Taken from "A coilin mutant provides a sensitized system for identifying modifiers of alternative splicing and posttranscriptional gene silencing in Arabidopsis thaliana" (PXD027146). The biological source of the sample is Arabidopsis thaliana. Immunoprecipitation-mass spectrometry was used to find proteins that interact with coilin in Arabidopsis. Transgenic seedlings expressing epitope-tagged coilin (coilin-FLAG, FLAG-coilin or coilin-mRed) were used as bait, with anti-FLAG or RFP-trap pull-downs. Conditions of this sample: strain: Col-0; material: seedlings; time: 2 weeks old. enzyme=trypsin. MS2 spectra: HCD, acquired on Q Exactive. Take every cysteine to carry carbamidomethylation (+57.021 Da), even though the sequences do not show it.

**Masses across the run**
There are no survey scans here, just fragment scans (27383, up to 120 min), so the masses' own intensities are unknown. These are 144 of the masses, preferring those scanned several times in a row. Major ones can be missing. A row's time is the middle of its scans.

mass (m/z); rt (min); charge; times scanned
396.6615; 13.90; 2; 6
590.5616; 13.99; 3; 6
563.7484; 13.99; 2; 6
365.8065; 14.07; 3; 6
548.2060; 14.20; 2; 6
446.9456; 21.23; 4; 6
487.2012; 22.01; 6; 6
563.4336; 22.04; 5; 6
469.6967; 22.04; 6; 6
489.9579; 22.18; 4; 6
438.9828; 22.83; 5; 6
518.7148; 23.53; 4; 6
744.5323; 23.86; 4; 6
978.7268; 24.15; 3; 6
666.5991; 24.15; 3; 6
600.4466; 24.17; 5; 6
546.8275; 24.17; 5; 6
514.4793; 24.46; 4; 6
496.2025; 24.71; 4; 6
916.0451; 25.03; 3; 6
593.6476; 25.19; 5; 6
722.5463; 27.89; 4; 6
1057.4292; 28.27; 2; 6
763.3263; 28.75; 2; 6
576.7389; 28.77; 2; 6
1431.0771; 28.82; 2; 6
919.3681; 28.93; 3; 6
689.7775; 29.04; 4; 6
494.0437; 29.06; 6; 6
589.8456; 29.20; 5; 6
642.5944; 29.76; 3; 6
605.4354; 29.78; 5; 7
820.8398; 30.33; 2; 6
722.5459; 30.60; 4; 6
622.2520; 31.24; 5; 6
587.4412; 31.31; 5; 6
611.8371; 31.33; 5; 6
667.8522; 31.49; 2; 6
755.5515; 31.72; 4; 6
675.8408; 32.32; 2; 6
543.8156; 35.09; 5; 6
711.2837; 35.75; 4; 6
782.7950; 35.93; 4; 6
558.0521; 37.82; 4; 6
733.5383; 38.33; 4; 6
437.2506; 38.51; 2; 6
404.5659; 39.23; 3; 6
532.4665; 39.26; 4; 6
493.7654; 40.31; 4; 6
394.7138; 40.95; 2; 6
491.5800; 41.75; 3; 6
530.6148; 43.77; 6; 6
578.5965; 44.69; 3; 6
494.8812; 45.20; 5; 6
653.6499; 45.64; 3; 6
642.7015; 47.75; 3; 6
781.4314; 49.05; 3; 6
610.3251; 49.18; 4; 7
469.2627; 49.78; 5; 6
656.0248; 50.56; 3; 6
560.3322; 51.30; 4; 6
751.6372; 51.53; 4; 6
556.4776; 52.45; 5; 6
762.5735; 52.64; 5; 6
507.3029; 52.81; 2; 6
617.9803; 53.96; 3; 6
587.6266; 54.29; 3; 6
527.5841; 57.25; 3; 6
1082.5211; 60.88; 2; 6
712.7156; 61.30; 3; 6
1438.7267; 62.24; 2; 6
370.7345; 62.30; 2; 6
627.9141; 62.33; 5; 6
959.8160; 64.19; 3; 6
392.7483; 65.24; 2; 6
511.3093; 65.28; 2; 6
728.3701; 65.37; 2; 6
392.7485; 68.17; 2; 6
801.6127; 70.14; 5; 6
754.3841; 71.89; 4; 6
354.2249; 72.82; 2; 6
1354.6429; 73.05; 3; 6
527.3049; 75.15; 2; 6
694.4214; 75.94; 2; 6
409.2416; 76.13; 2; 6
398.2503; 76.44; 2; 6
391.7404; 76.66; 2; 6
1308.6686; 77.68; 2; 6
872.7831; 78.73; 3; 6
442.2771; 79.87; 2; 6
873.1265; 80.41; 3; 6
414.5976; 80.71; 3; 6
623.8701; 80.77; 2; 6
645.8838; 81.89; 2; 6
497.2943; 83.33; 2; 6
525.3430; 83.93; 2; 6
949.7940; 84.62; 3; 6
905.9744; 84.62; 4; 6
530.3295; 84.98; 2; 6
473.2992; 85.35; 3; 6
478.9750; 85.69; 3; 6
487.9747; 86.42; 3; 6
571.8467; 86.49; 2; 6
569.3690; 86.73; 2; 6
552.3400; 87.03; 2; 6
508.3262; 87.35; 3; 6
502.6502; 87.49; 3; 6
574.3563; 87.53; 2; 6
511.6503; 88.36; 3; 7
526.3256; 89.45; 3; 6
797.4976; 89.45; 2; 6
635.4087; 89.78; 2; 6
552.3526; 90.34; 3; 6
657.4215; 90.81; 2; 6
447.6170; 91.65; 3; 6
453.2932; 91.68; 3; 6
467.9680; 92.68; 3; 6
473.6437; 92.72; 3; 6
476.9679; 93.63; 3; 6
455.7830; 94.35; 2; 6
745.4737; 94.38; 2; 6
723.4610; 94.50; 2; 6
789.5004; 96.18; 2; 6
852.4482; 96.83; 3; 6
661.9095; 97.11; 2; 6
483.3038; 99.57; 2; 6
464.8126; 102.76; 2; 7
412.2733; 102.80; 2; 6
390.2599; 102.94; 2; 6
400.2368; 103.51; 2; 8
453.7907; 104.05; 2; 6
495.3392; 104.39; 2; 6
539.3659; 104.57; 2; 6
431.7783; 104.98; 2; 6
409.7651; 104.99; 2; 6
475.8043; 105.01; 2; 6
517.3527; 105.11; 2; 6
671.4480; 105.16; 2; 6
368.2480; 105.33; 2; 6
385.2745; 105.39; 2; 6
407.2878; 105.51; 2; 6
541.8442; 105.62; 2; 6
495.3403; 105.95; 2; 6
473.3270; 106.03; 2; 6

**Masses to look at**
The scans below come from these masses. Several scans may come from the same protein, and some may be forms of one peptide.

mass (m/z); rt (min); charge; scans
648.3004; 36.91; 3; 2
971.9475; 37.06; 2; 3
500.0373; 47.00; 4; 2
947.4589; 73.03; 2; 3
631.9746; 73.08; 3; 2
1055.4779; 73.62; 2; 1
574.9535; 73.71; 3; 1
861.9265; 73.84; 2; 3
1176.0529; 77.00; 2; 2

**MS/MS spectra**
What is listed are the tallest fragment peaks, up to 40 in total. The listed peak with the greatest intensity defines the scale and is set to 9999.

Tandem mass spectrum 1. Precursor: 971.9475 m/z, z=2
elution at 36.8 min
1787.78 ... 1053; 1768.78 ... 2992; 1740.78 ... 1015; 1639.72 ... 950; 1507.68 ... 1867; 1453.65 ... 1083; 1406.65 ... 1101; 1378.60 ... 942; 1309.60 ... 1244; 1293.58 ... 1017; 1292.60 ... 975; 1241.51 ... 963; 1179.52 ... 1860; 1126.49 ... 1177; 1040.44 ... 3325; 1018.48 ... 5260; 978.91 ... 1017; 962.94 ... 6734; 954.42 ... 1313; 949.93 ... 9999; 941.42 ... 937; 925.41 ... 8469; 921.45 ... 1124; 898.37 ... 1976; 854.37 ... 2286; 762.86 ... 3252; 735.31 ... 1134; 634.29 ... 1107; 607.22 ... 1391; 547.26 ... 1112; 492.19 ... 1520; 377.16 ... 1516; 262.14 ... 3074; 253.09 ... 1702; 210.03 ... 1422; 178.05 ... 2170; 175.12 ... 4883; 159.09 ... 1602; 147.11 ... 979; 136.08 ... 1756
Sequences that fit: {"TSTETNLRDAGYSGWER": "99%"}
Protein: hypothetical protein (AT9943_LOCUS17021, A0A7G2F1H0)
What each peak is:
* 136.08 = imm. Y
* 159.09 = imm. W
* 175.12 = y1
* 262.14 = a3
* 547.26 = y4
* 634.29 = y5
* 762.86 = y13 2+
* 854.37 = y7
* 925.41 = y8
* 962.94 = parent-H2O 2+
* 1018.48 = b9
* 1040.44 = y9
* 1179.52 = y10-NH3
* 1292.60 = y11-NH3
* 1309.60 = b12
* 1378.60 = b13-H2O
* 1406.65 = y12-NH3
* 1453.65 = b14
* 1507.68 = y13-NH3
* 1639.72 = b15
* 1740.78 = a16
* 1768.78 = b16

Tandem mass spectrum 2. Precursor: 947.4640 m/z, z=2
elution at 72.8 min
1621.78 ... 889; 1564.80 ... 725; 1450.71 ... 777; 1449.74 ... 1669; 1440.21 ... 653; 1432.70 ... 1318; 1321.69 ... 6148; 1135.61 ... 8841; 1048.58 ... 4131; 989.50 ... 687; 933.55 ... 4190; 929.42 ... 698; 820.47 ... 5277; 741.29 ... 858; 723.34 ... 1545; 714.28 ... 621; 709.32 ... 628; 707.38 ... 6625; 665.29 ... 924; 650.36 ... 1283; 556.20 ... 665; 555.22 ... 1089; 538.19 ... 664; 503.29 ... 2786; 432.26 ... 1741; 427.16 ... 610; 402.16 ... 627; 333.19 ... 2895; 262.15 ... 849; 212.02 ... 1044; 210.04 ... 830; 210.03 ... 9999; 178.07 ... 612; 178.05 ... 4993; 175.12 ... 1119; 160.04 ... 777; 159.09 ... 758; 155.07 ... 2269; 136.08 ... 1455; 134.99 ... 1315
Sequences that fit: {"GNTGDQWSDLLGFAVASR": "99%"}
Protein: hypothetical protein (AT9943_LOCUS17021, A0A7G2F1H0)
What each peak is:
* 159.09 = imm. W
* 175.12 = y1
* 262.15 = y2
* 333.19 = y3
* 402.16 = internal TGDQ
* 427.16 = b5-H2O
* 432.26 = y4
* 503.29 = y5
* 555.22 = b6-H2O
* 556.20 = b6-NH3
* 650.36 = y6
* 707.38 = y7
* 741.29 = b7-H2O
* 820.47 = y8
* 933.55 = y9
* 1048.58 = y10
* 1135.61 = y11
* 1321.69 = y12
* 1449.74 = y13

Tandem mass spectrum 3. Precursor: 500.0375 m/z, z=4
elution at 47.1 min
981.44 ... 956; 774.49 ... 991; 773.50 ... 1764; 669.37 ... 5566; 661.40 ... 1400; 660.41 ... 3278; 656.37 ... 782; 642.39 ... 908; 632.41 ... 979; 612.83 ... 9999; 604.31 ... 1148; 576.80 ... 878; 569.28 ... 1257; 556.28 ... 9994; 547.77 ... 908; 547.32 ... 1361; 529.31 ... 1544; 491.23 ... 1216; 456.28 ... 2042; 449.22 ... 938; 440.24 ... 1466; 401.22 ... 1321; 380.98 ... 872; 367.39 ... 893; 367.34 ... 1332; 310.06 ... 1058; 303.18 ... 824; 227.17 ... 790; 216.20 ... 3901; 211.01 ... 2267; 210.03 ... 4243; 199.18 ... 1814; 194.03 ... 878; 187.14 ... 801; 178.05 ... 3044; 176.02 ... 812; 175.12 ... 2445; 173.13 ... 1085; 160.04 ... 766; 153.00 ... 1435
Sequences that fit: {"KLGFTIILLTGRDEHQR": "99%"}
Protein: hypothetical protein (AT9943_LOCUS17021, A0A7G2F1H0)
What each peak is:
* 175.12 = y1
* 199.18 = internal II-CO
* 227.17 = internal II
* 303.18 = y2
* 440.24 = y3
* 449.22 = y7 2+
* 491.23 = y8-NH3 2+
* 529.31 = b5-H2O
* 547.32 = b5
* 547.77 = y9-NH3 2+
* 556.28 = y9 2+
* 569.28 = y4
* 604.31 = y10-NH3 2+
* 612.83 = y10 2+
* 632.41 = a6
* 642.39 = b6-H2O
* 660.41 = b6
* 669.37 = y11 2+
* 773.50 = b7
* 981.44 = y8-NH3

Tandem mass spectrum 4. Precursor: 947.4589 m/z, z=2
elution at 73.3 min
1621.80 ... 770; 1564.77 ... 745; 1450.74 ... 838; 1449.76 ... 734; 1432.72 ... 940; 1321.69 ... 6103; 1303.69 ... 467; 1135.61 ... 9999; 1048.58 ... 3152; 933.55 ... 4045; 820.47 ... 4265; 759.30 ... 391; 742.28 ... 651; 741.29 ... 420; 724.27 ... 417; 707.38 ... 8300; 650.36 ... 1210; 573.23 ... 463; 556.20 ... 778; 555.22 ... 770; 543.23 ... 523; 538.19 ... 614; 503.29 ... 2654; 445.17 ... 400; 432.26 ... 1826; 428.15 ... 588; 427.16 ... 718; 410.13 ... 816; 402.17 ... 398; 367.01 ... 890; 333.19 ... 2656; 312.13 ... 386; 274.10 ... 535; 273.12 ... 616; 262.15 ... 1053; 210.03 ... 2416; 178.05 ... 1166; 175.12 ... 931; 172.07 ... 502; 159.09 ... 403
Same precursor as scan 2. Shared peaks include that scan's y6, y7, y8, y9, y10, y11, y12 and y13.
Sequences that fit: {"GNTGDQWSDLLGFAVASR": "99%"}
Protein: hypothetical protein (AT9943_LOCUS17021, A0A7G2F1H0)
What each peak is:
* 159.09 = imm. W
* 172.07 = b2
* 175.12 = y1
* 262.15 = y2
* 273.12 = b3
* 274.10 = internal TGD
* 312.13 = b4-H2O
* 333.19 = y3
* 402.17 = internal TGDQ
* 427.16 = b5-H2O
* 428.15 = b5-NH3
* 432.26 = y4
* 445.17 = b5
* 503.29 = y5
* 555.22 = b6-H2O
* 556.20 = b6-NH3
* 573.23 = b6
* 650.36 = y6
* 707.38 = y7
* 741.29 = b7-H2O
* 742.28 = b7-NH3
* 759.30 = b7
* 820.47 = y8
* 933.55 = y9
* 1048.58 = y10
* 1135.61 = y11
* 1303.69 = y12-H2O
* 1321.69 = y12
* 1432.72 = y13-NH3
* 1449.76 = y13
* 1564.77 = y14
* 1621.80 = y15

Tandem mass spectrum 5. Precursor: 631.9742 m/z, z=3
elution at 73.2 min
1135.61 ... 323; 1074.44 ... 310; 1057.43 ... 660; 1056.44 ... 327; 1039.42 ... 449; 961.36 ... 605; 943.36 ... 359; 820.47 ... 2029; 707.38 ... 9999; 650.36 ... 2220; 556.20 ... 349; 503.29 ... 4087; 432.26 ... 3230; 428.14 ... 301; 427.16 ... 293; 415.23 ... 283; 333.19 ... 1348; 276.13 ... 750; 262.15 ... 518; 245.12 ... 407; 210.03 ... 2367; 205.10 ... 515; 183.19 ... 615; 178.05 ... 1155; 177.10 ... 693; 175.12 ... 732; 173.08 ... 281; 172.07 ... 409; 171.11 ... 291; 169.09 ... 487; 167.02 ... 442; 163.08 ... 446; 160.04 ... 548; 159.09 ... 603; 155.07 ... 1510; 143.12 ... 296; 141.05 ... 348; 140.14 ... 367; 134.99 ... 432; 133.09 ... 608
The same neutral mass as scan 4, at another charge and at about the same time. The peaks in common include scan 4's y2, y3, y4, y5, y6, y7, y8 and y11.
Sequences that fit: {"GNTGDQWSDLLGFAVASR": "99%"}
Protein: hypothetical protein (AT9943_LOCUS17021, A0A7G2F1H0)
What each peak is:
* 143.12 = internal LG-CO
* 159.09 = imm. W
* 171.11 = internal LG
* 172.07 = b2
* 175.12 = y1
* 177.10 = internal GF-CO
* 205.10 = internal GF
* 245.12 = a3
* 262.15 = y2
* 276.13 = internal GFA
* 333.19 = y3
* 415.23 = y4-NH3
* 427.16 = b5-H2O
* 428.14 = b5-NH3
* 432.26 = y4
* 503.29 = y5
* 556.20 = b6-NH3
* 650.36 = y6
* 707.38 = y7
* 820.47 = y8
* 943.36 = b9-H2O
* 961.36 = b9
* 1056.44 = b10-H2O
* 1057.43 = b10-NH3
* 1074.44 = b10
* 1135.61 = y11

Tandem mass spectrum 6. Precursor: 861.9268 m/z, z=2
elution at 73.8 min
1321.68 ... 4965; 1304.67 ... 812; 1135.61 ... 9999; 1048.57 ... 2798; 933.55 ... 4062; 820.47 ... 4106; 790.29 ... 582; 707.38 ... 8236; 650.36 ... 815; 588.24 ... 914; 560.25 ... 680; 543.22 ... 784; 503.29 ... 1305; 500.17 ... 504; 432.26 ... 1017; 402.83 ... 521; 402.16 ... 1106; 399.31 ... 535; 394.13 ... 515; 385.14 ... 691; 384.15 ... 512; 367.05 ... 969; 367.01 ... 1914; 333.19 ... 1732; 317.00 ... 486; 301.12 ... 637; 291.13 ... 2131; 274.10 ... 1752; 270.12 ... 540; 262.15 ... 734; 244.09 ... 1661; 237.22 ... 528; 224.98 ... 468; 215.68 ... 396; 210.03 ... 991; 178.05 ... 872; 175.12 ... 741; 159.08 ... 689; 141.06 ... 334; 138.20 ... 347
Against scan 5, the neutral mass is about 171.06 Da lighter. Recurring here: that scan's y2, y3, y4, y5, y6, y7, y8 and y11. Shifted by that mass: scan 5's b9 to 790.29 (b7 here).
Sequences that fit: {"TGDQWSDLLGFAVASR": "99%"}
Protein: hypothetical protein (AT9943_LOCUS17021, A0A7G2F1H0)
What each peak is:
* 159.08 = b2
* 175.12 = y1
* 244.09 = internal DQ
* 262.15 = y2
* 274.10 = b3
* 333.19 = y3
* 384.15 = b4-H2O
* 385.14 = b4-NH3
* 402.16 = b4
* 432.26 = y4
* 503.29 = y5
* 560.25 = a5
* 588.24 = b5
* 650.36 = y6
* 707.38 = y7
* 790.29 = b7
* 820.47 = y8
* 933.55 = y9
* 1048.57 = y10
* 1135.61 = y11
* 1304.67 = y12-NH3
* 1321.68 = y12

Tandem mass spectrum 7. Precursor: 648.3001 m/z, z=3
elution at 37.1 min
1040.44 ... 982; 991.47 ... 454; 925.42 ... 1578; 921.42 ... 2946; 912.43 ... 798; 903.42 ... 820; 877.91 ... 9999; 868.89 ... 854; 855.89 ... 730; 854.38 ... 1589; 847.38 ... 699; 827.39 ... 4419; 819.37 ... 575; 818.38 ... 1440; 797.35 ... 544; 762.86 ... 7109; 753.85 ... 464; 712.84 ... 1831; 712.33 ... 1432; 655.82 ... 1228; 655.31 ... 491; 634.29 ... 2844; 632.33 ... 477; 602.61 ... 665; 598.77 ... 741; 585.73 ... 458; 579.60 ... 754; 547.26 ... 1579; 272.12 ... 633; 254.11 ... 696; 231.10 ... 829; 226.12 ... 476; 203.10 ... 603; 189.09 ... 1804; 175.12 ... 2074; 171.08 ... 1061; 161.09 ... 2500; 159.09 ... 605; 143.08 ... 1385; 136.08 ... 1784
Same neutral mass as scan 1, in a different charge state and at about the same time. Recurring here: scan 1's y1, y4, y5, y7, y8, y9 and y13 2+.
Sequences that fit: {"TSTETNLRDAGYSGWER": "99%"}
Protein: hypothetical protein (AT9943_LOCUS17021, A0A7G2F1H0)
What each peak is:
* 136.08 = imm. Y
* 159.09 = imm. W
* 161.09 = a2
* 171.08 = b2-H2O
* 175.12 = y1
* 189.09 = b2
* 203.10 = internal TE-CO
* 231.10 = internal TE
* 272.12 = b3-H2O
* 547.26 = y4
* 598.77 = y10 2+
* 634.29 = y5
* 655.31 = b12 2+
* 712.33 = y12 2+
* 712.84 = y12 2+ iso1
* 753.85 = y13-H2O 2+
* 762.86 = y13 2+
* 797.35 = y6
* 818.38 = y14-H2O 2+
* 827.39 = y14 2+
* 854.38 = y7
* 868.89 = y15-H2O 2+
* 877.91 = y15 2+
* 912.43 = y16-H2O 2+
* 921.42 = y16 2+
* 925.42 = y8
* 1040.44 = y9

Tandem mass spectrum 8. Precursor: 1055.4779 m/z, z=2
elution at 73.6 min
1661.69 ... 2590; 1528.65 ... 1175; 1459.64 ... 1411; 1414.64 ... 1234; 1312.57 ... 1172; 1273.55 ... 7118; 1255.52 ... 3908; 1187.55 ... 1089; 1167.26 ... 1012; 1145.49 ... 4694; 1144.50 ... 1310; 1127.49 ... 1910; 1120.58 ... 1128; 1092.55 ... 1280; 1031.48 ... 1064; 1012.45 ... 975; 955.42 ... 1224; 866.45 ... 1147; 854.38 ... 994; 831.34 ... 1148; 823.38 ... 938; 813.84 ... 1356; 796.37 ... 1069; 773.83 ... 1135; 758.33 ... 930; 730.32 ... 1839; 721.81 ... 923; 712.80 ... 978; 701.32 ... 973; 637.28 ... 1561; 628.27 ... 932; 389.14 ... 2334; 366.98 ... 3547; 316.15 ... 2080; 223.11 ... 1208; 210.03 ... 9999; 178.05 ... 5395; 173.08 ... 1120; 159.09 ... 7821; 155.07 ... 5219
Sequences that fit: {"EGYTIHGNTGDQWSDLLGF": "90%"}
Protein: hypothetical protein (AT9943_LOCUS17021, A0A7G2F1H0)
What each peak is:
* 159.09 = imm. W
* 223.11 = y2
* 316.15 = internal SDL
* 389.14 = internal WSD
* 628.27 = b12-H2O 2+
* 637.28 = b12 2+
* 701.32 = b6
* 721.81 = b13-NH3 2+
* 730.32 = b13 2+
* 773.83 = b14 2+
* 831.34 = b15 2+
* 854.38 = b8-H2O
* 955.42 = b9-H2O
* 1012.45 = b10-H2O
* 1127.49 = b11-H2O
* 1145.49 = b11
* 1255.52 = b12-H2O
* 1273.55 = b12
* 1459.64 = b13
* 1528.65 = b14-H2O
* 1661.69 = b15

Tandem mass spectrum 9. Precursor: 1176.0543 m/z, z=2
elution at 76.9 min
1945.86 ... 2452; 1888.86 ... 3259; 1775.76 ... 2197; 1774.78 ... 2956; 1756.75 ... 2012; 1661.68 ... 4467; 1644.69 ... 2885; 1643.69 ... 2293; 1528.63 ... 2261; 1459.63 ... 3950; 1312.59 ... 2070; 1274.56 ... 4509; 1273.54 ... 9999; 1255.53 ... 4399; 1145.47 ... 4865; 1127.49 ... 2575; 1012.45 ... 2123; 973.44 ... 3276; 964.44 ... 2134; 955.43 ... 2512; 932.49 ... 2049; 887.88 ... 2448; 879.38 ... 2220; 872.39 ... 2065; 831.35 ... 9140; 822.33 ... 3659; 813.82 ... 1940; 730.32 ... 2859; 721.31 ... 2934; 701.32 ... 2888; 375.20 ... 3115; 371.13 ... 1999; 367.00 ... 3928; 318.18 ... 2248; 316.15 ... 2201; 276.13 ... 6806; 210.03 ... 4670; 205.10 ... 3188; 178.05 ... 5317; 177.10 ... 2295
Against scan 8, this peptide measures about 241.15 Da heavier. The peaks in common include that scan's b6, b11, b12, b13, b13 2+, b15 and b15 2+.
Sequences that fit: {"EGYTIHGNTGDQWSDLLGFAVA": "90%"}
Protein: hypothetical protein (AT9943_LOCUS17021, A0A7G2F1H0)
What each peak is:
* 177.10 = internal GF-CO
* 205.10 = internal GF
* 276.13 = internal GFA
* 316.15 = internal SDL
* 318.18 = internal LGF
* 375.20 = internal GFAV
* 701.32 = b6
* 721.31 = b13-H2O 2+
* 730.32 = b13 2+
* 822.33 = b15-H2O 2+
* 831.35 = b15 2+
* 872.39 = b8
* 879.38 = b16-NH3 2+
* 887.88 = b16 2+
* 955.43 = b9-H2O
* 964.44 = b18-NH3 2+
* 973.44 = b9
* 1012.45 = b10-H2O
* 1127.49 = b11-H2O
* 1145.47 = b11
* 1255.53 = b12-H2O
* 1273.54 = b12
* 1459.63 = b13
* 1528.63 = b14-H2O
* 1643.69 = b15-H2O
* 1644.69 = b15-H2O iso1
* 1661.68 = b15
* 1756.75 = b16-H2O
* 1774.78 = b16

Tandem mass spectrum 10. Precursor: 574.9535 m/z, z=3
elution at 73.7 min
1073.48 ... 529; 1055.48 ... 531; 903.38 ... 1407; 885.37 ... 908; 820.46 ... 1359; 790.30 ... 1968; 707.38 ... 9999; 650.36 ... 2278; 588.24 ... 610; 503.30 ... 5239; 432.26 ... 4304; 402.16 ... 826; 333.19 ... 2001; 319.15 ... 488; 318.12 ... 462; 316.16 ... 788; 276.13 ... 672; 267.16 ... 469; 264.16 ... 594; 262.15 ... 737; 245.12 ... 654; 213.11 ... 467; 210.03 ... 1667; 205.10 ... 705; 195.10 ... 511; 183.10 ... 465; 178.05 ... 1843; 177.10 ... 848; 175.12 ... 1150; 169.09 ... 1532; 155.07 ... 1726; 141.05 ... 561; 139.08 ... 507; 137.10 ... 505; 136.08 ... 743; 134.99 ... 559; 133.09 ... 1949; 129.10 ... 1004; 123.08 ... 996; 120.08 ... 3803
Same neutral mass as scan 6, in a different charge state and at about the same time. The peaks in common include that scan's y1, y2, y3, y4, y5, y6, y7 and y8.
Sequences that fit: {"TGDQWSDLLGFAVASR": "99%"}
Protein: hypothetical protein (AT9943_LOCUS17021, A0A7G2F1H0)
What each peak is:
* 120.08 = imm. F
* 175.12 = y1
* 177.10 = internal GF-CO
* 205.10 = internal GF
* 245.12 = y2-NH3
* 262.15 = y2
* 276.13 = internal GFA
* 316.16 = y3-NH3
* 333.19 = y3
* 402.16 = b4
* 432.26 = y4
* 503.30 = y5
* 588.24 = b5
* 650.36 = y6
* 707.38 = y7
* 790.30 = b7
* 820.46 = y8
* 885.37 = b8-H2O
* 903.38 = b8
* 1055.48 = b10-H2O
* 1073.48 = b10

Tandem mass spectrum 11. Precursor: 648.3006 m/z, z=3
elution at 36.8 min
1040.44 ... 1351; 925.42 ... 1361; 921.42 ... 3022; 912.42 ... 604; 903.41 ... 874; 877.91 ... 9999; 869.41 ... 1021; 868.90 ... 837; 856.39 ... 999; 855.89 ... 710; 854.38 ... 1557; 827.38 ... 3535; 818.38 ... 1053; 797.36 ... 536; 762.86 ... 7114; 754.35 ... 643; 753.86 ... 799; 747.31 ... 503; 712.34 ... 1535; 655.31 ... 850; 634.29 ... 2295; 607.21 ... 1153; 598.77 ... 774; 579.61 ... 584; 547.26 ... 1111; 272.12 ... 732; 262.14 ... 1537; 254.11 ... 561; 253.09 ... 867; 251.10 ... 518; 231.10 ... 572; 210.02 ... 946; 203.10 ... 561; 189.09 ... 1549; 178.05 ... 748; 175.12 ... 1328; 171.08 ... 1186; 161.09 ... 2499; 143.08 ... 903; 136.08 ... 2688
Same neutral mass as scan 1, at another charge and at about the same time. Shared peaks include that scan's y1, y4, y5, y7, y8, y9 and y13 2+.
Sequences that fit: {"TSTETNLRDAGYSGWER": "99%"}
Protein: hypothetical protein (AT9943_LOCUS17021, A0A7G2F1H0)
What each peak is:
* 136.08 = imm. Y
* 161.09 = a2
* 171.08 = b2-H2O
* 175.12 = y1
* 189.09 = b2
* 203.10 = internal TE-CO
* 231.10 = internal TE
* 251.10 = internal YS
* 262.14 = a3
* 272.12 = b3-H2O
* 547.26 = y4
* 598.77 = y10 2+
* 634.29 = y5
* 712.34 = y12 2+
* 753.86 = y13-H2O 2+
* 754.35 = y13-NH3 2+
* 762.86 = y13 2+
* 797.36 = y6
* 818.38 = y14-H2O 2+
* 827.38 = y14 2+
* 854.38 = y7
* 868.90 = y15-H2O 2+
* 869.41 = y15-H2O 2+ iso1
* 877.91 = y15 2+
* 912.42 = y16-H2O 2+
* 921.42 = y16 2+
* 925.42 = y8
* 1040.44 = y9

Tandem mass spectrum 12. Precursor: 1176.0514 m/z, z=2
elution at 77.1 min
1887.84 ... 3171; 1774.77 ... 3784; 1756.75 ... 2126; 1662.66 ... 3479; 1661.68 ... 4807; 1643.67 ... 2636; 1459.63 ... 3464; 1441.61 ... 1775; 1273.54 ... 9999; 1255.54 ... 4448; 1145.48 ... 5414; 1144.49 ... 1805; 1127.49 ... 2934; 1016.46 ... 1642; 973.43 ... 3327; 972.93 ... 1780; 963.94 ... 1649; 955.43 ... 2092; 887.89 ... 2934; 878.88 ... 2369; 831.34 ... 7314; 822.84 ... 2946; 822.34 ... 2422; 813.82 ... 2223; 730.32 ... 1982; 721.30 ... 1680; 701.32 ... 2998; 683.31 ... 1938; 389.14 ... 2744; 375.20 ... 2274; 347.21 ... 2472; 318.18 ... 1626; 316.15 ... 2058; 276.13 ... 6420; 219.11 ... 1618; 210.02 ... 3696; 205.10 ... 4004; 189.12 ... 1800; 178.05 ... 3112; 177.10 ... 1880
The same precursor as scan 9 and at about the same time. Shared peaks include that scan's b11, b12, b13, b13 2+, b15, b15 2+, b16 and b16 2+.
Sequences that fit: {"EGYTIHGNTGDQWSDLLGFAVA": "90%"}
Protein: hypothetical protein (AT9943_LOCUS17021, A0A7G2F1H0)
What each peak is:
* 177.10 = internal GF-CO
* 189.12 = y2
* 205.10 = internal GF
* 219.11 = internal FA
* 276.13 = internal GFA
* 316.15 = internal SDL
* 318.18 = internal LGF
* 375.20 = internal GFAV
* 389.14 = internal WSD
* 683.31 = b6-H2O
* 701.32 = b6
* 721.30 = b13-H2O 2+
* 730.32 = b13 2+
* 822.34 = b15-H2O 2+
* 822.84 = b15-NH3 2+
* 831.34 = b15 2+
* 878.88 = b16-H2O 2+
* 887.89 = b16 2+
* 955.43 = b9-H2O
* 963.94 = b18-H2O 2+
* 972.93 = b18 2+
* 973.43 = b9
* 1127.49 = b11-H2O
* 1145.48 = b11
* 1255.54 = b12-H2O
* 1273.54 = b12
* 1441.61 = b13-H2O
* 1459.63 = b13
* 1643.67 = b15-H2O
* 1661.68 = b15
* 1756.75 = b16-H2O
* 1774.77 = b16
* 1887.84 = b17

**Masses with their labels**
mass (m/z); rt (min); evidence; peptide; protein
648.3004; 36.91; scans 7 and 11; TSTETNLRDAGYSGWER; hypothetical protein (A0A7G2F1H0)
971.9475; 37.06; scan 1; TSTETNLRDAGYSGWER; hypothetical protein (A0A7G2F1H0)
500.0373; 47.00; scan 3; KLGFTIILLTGRDEHQR; hypothetical protein (A0A7G2F1H0)
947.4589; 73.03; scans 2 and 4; GNTGDQWSDLLGFAVASR; hypothetical protein (A0A7G2F1H0)
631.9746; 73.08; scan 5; GNTGDQWSDLLGFAVASR; hypothetical protein (A0A7G2F1H0)
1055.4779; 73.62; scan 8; EGYTIHGNTGDQWSDLLGF; hypothetical protein (A0A7G2F1H0)
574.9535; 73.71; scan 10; TGDQWSDLLGFAVASR; hypothetical protein (A0A7G2F1H0)
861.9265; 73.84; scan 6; TGDQWSDLLGFAVASR; hypothetical protein (A0A7G2F1H0)
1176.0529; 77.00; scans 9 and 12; EGYTIHGNTGDQWSDLLGFAVA; hypothetical protein (A0A7G2F1H0)

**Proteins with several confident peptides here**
- Scans 1, 2, 3, 4, 5, 6, 7, 8, 9, 10, 11 and 12: 6 peptides of hypothetical protein (AT9943_LOCUS17021, A0A7G2F1H0). These scans cover residues 221-244 and 406-439 of its 501 residues.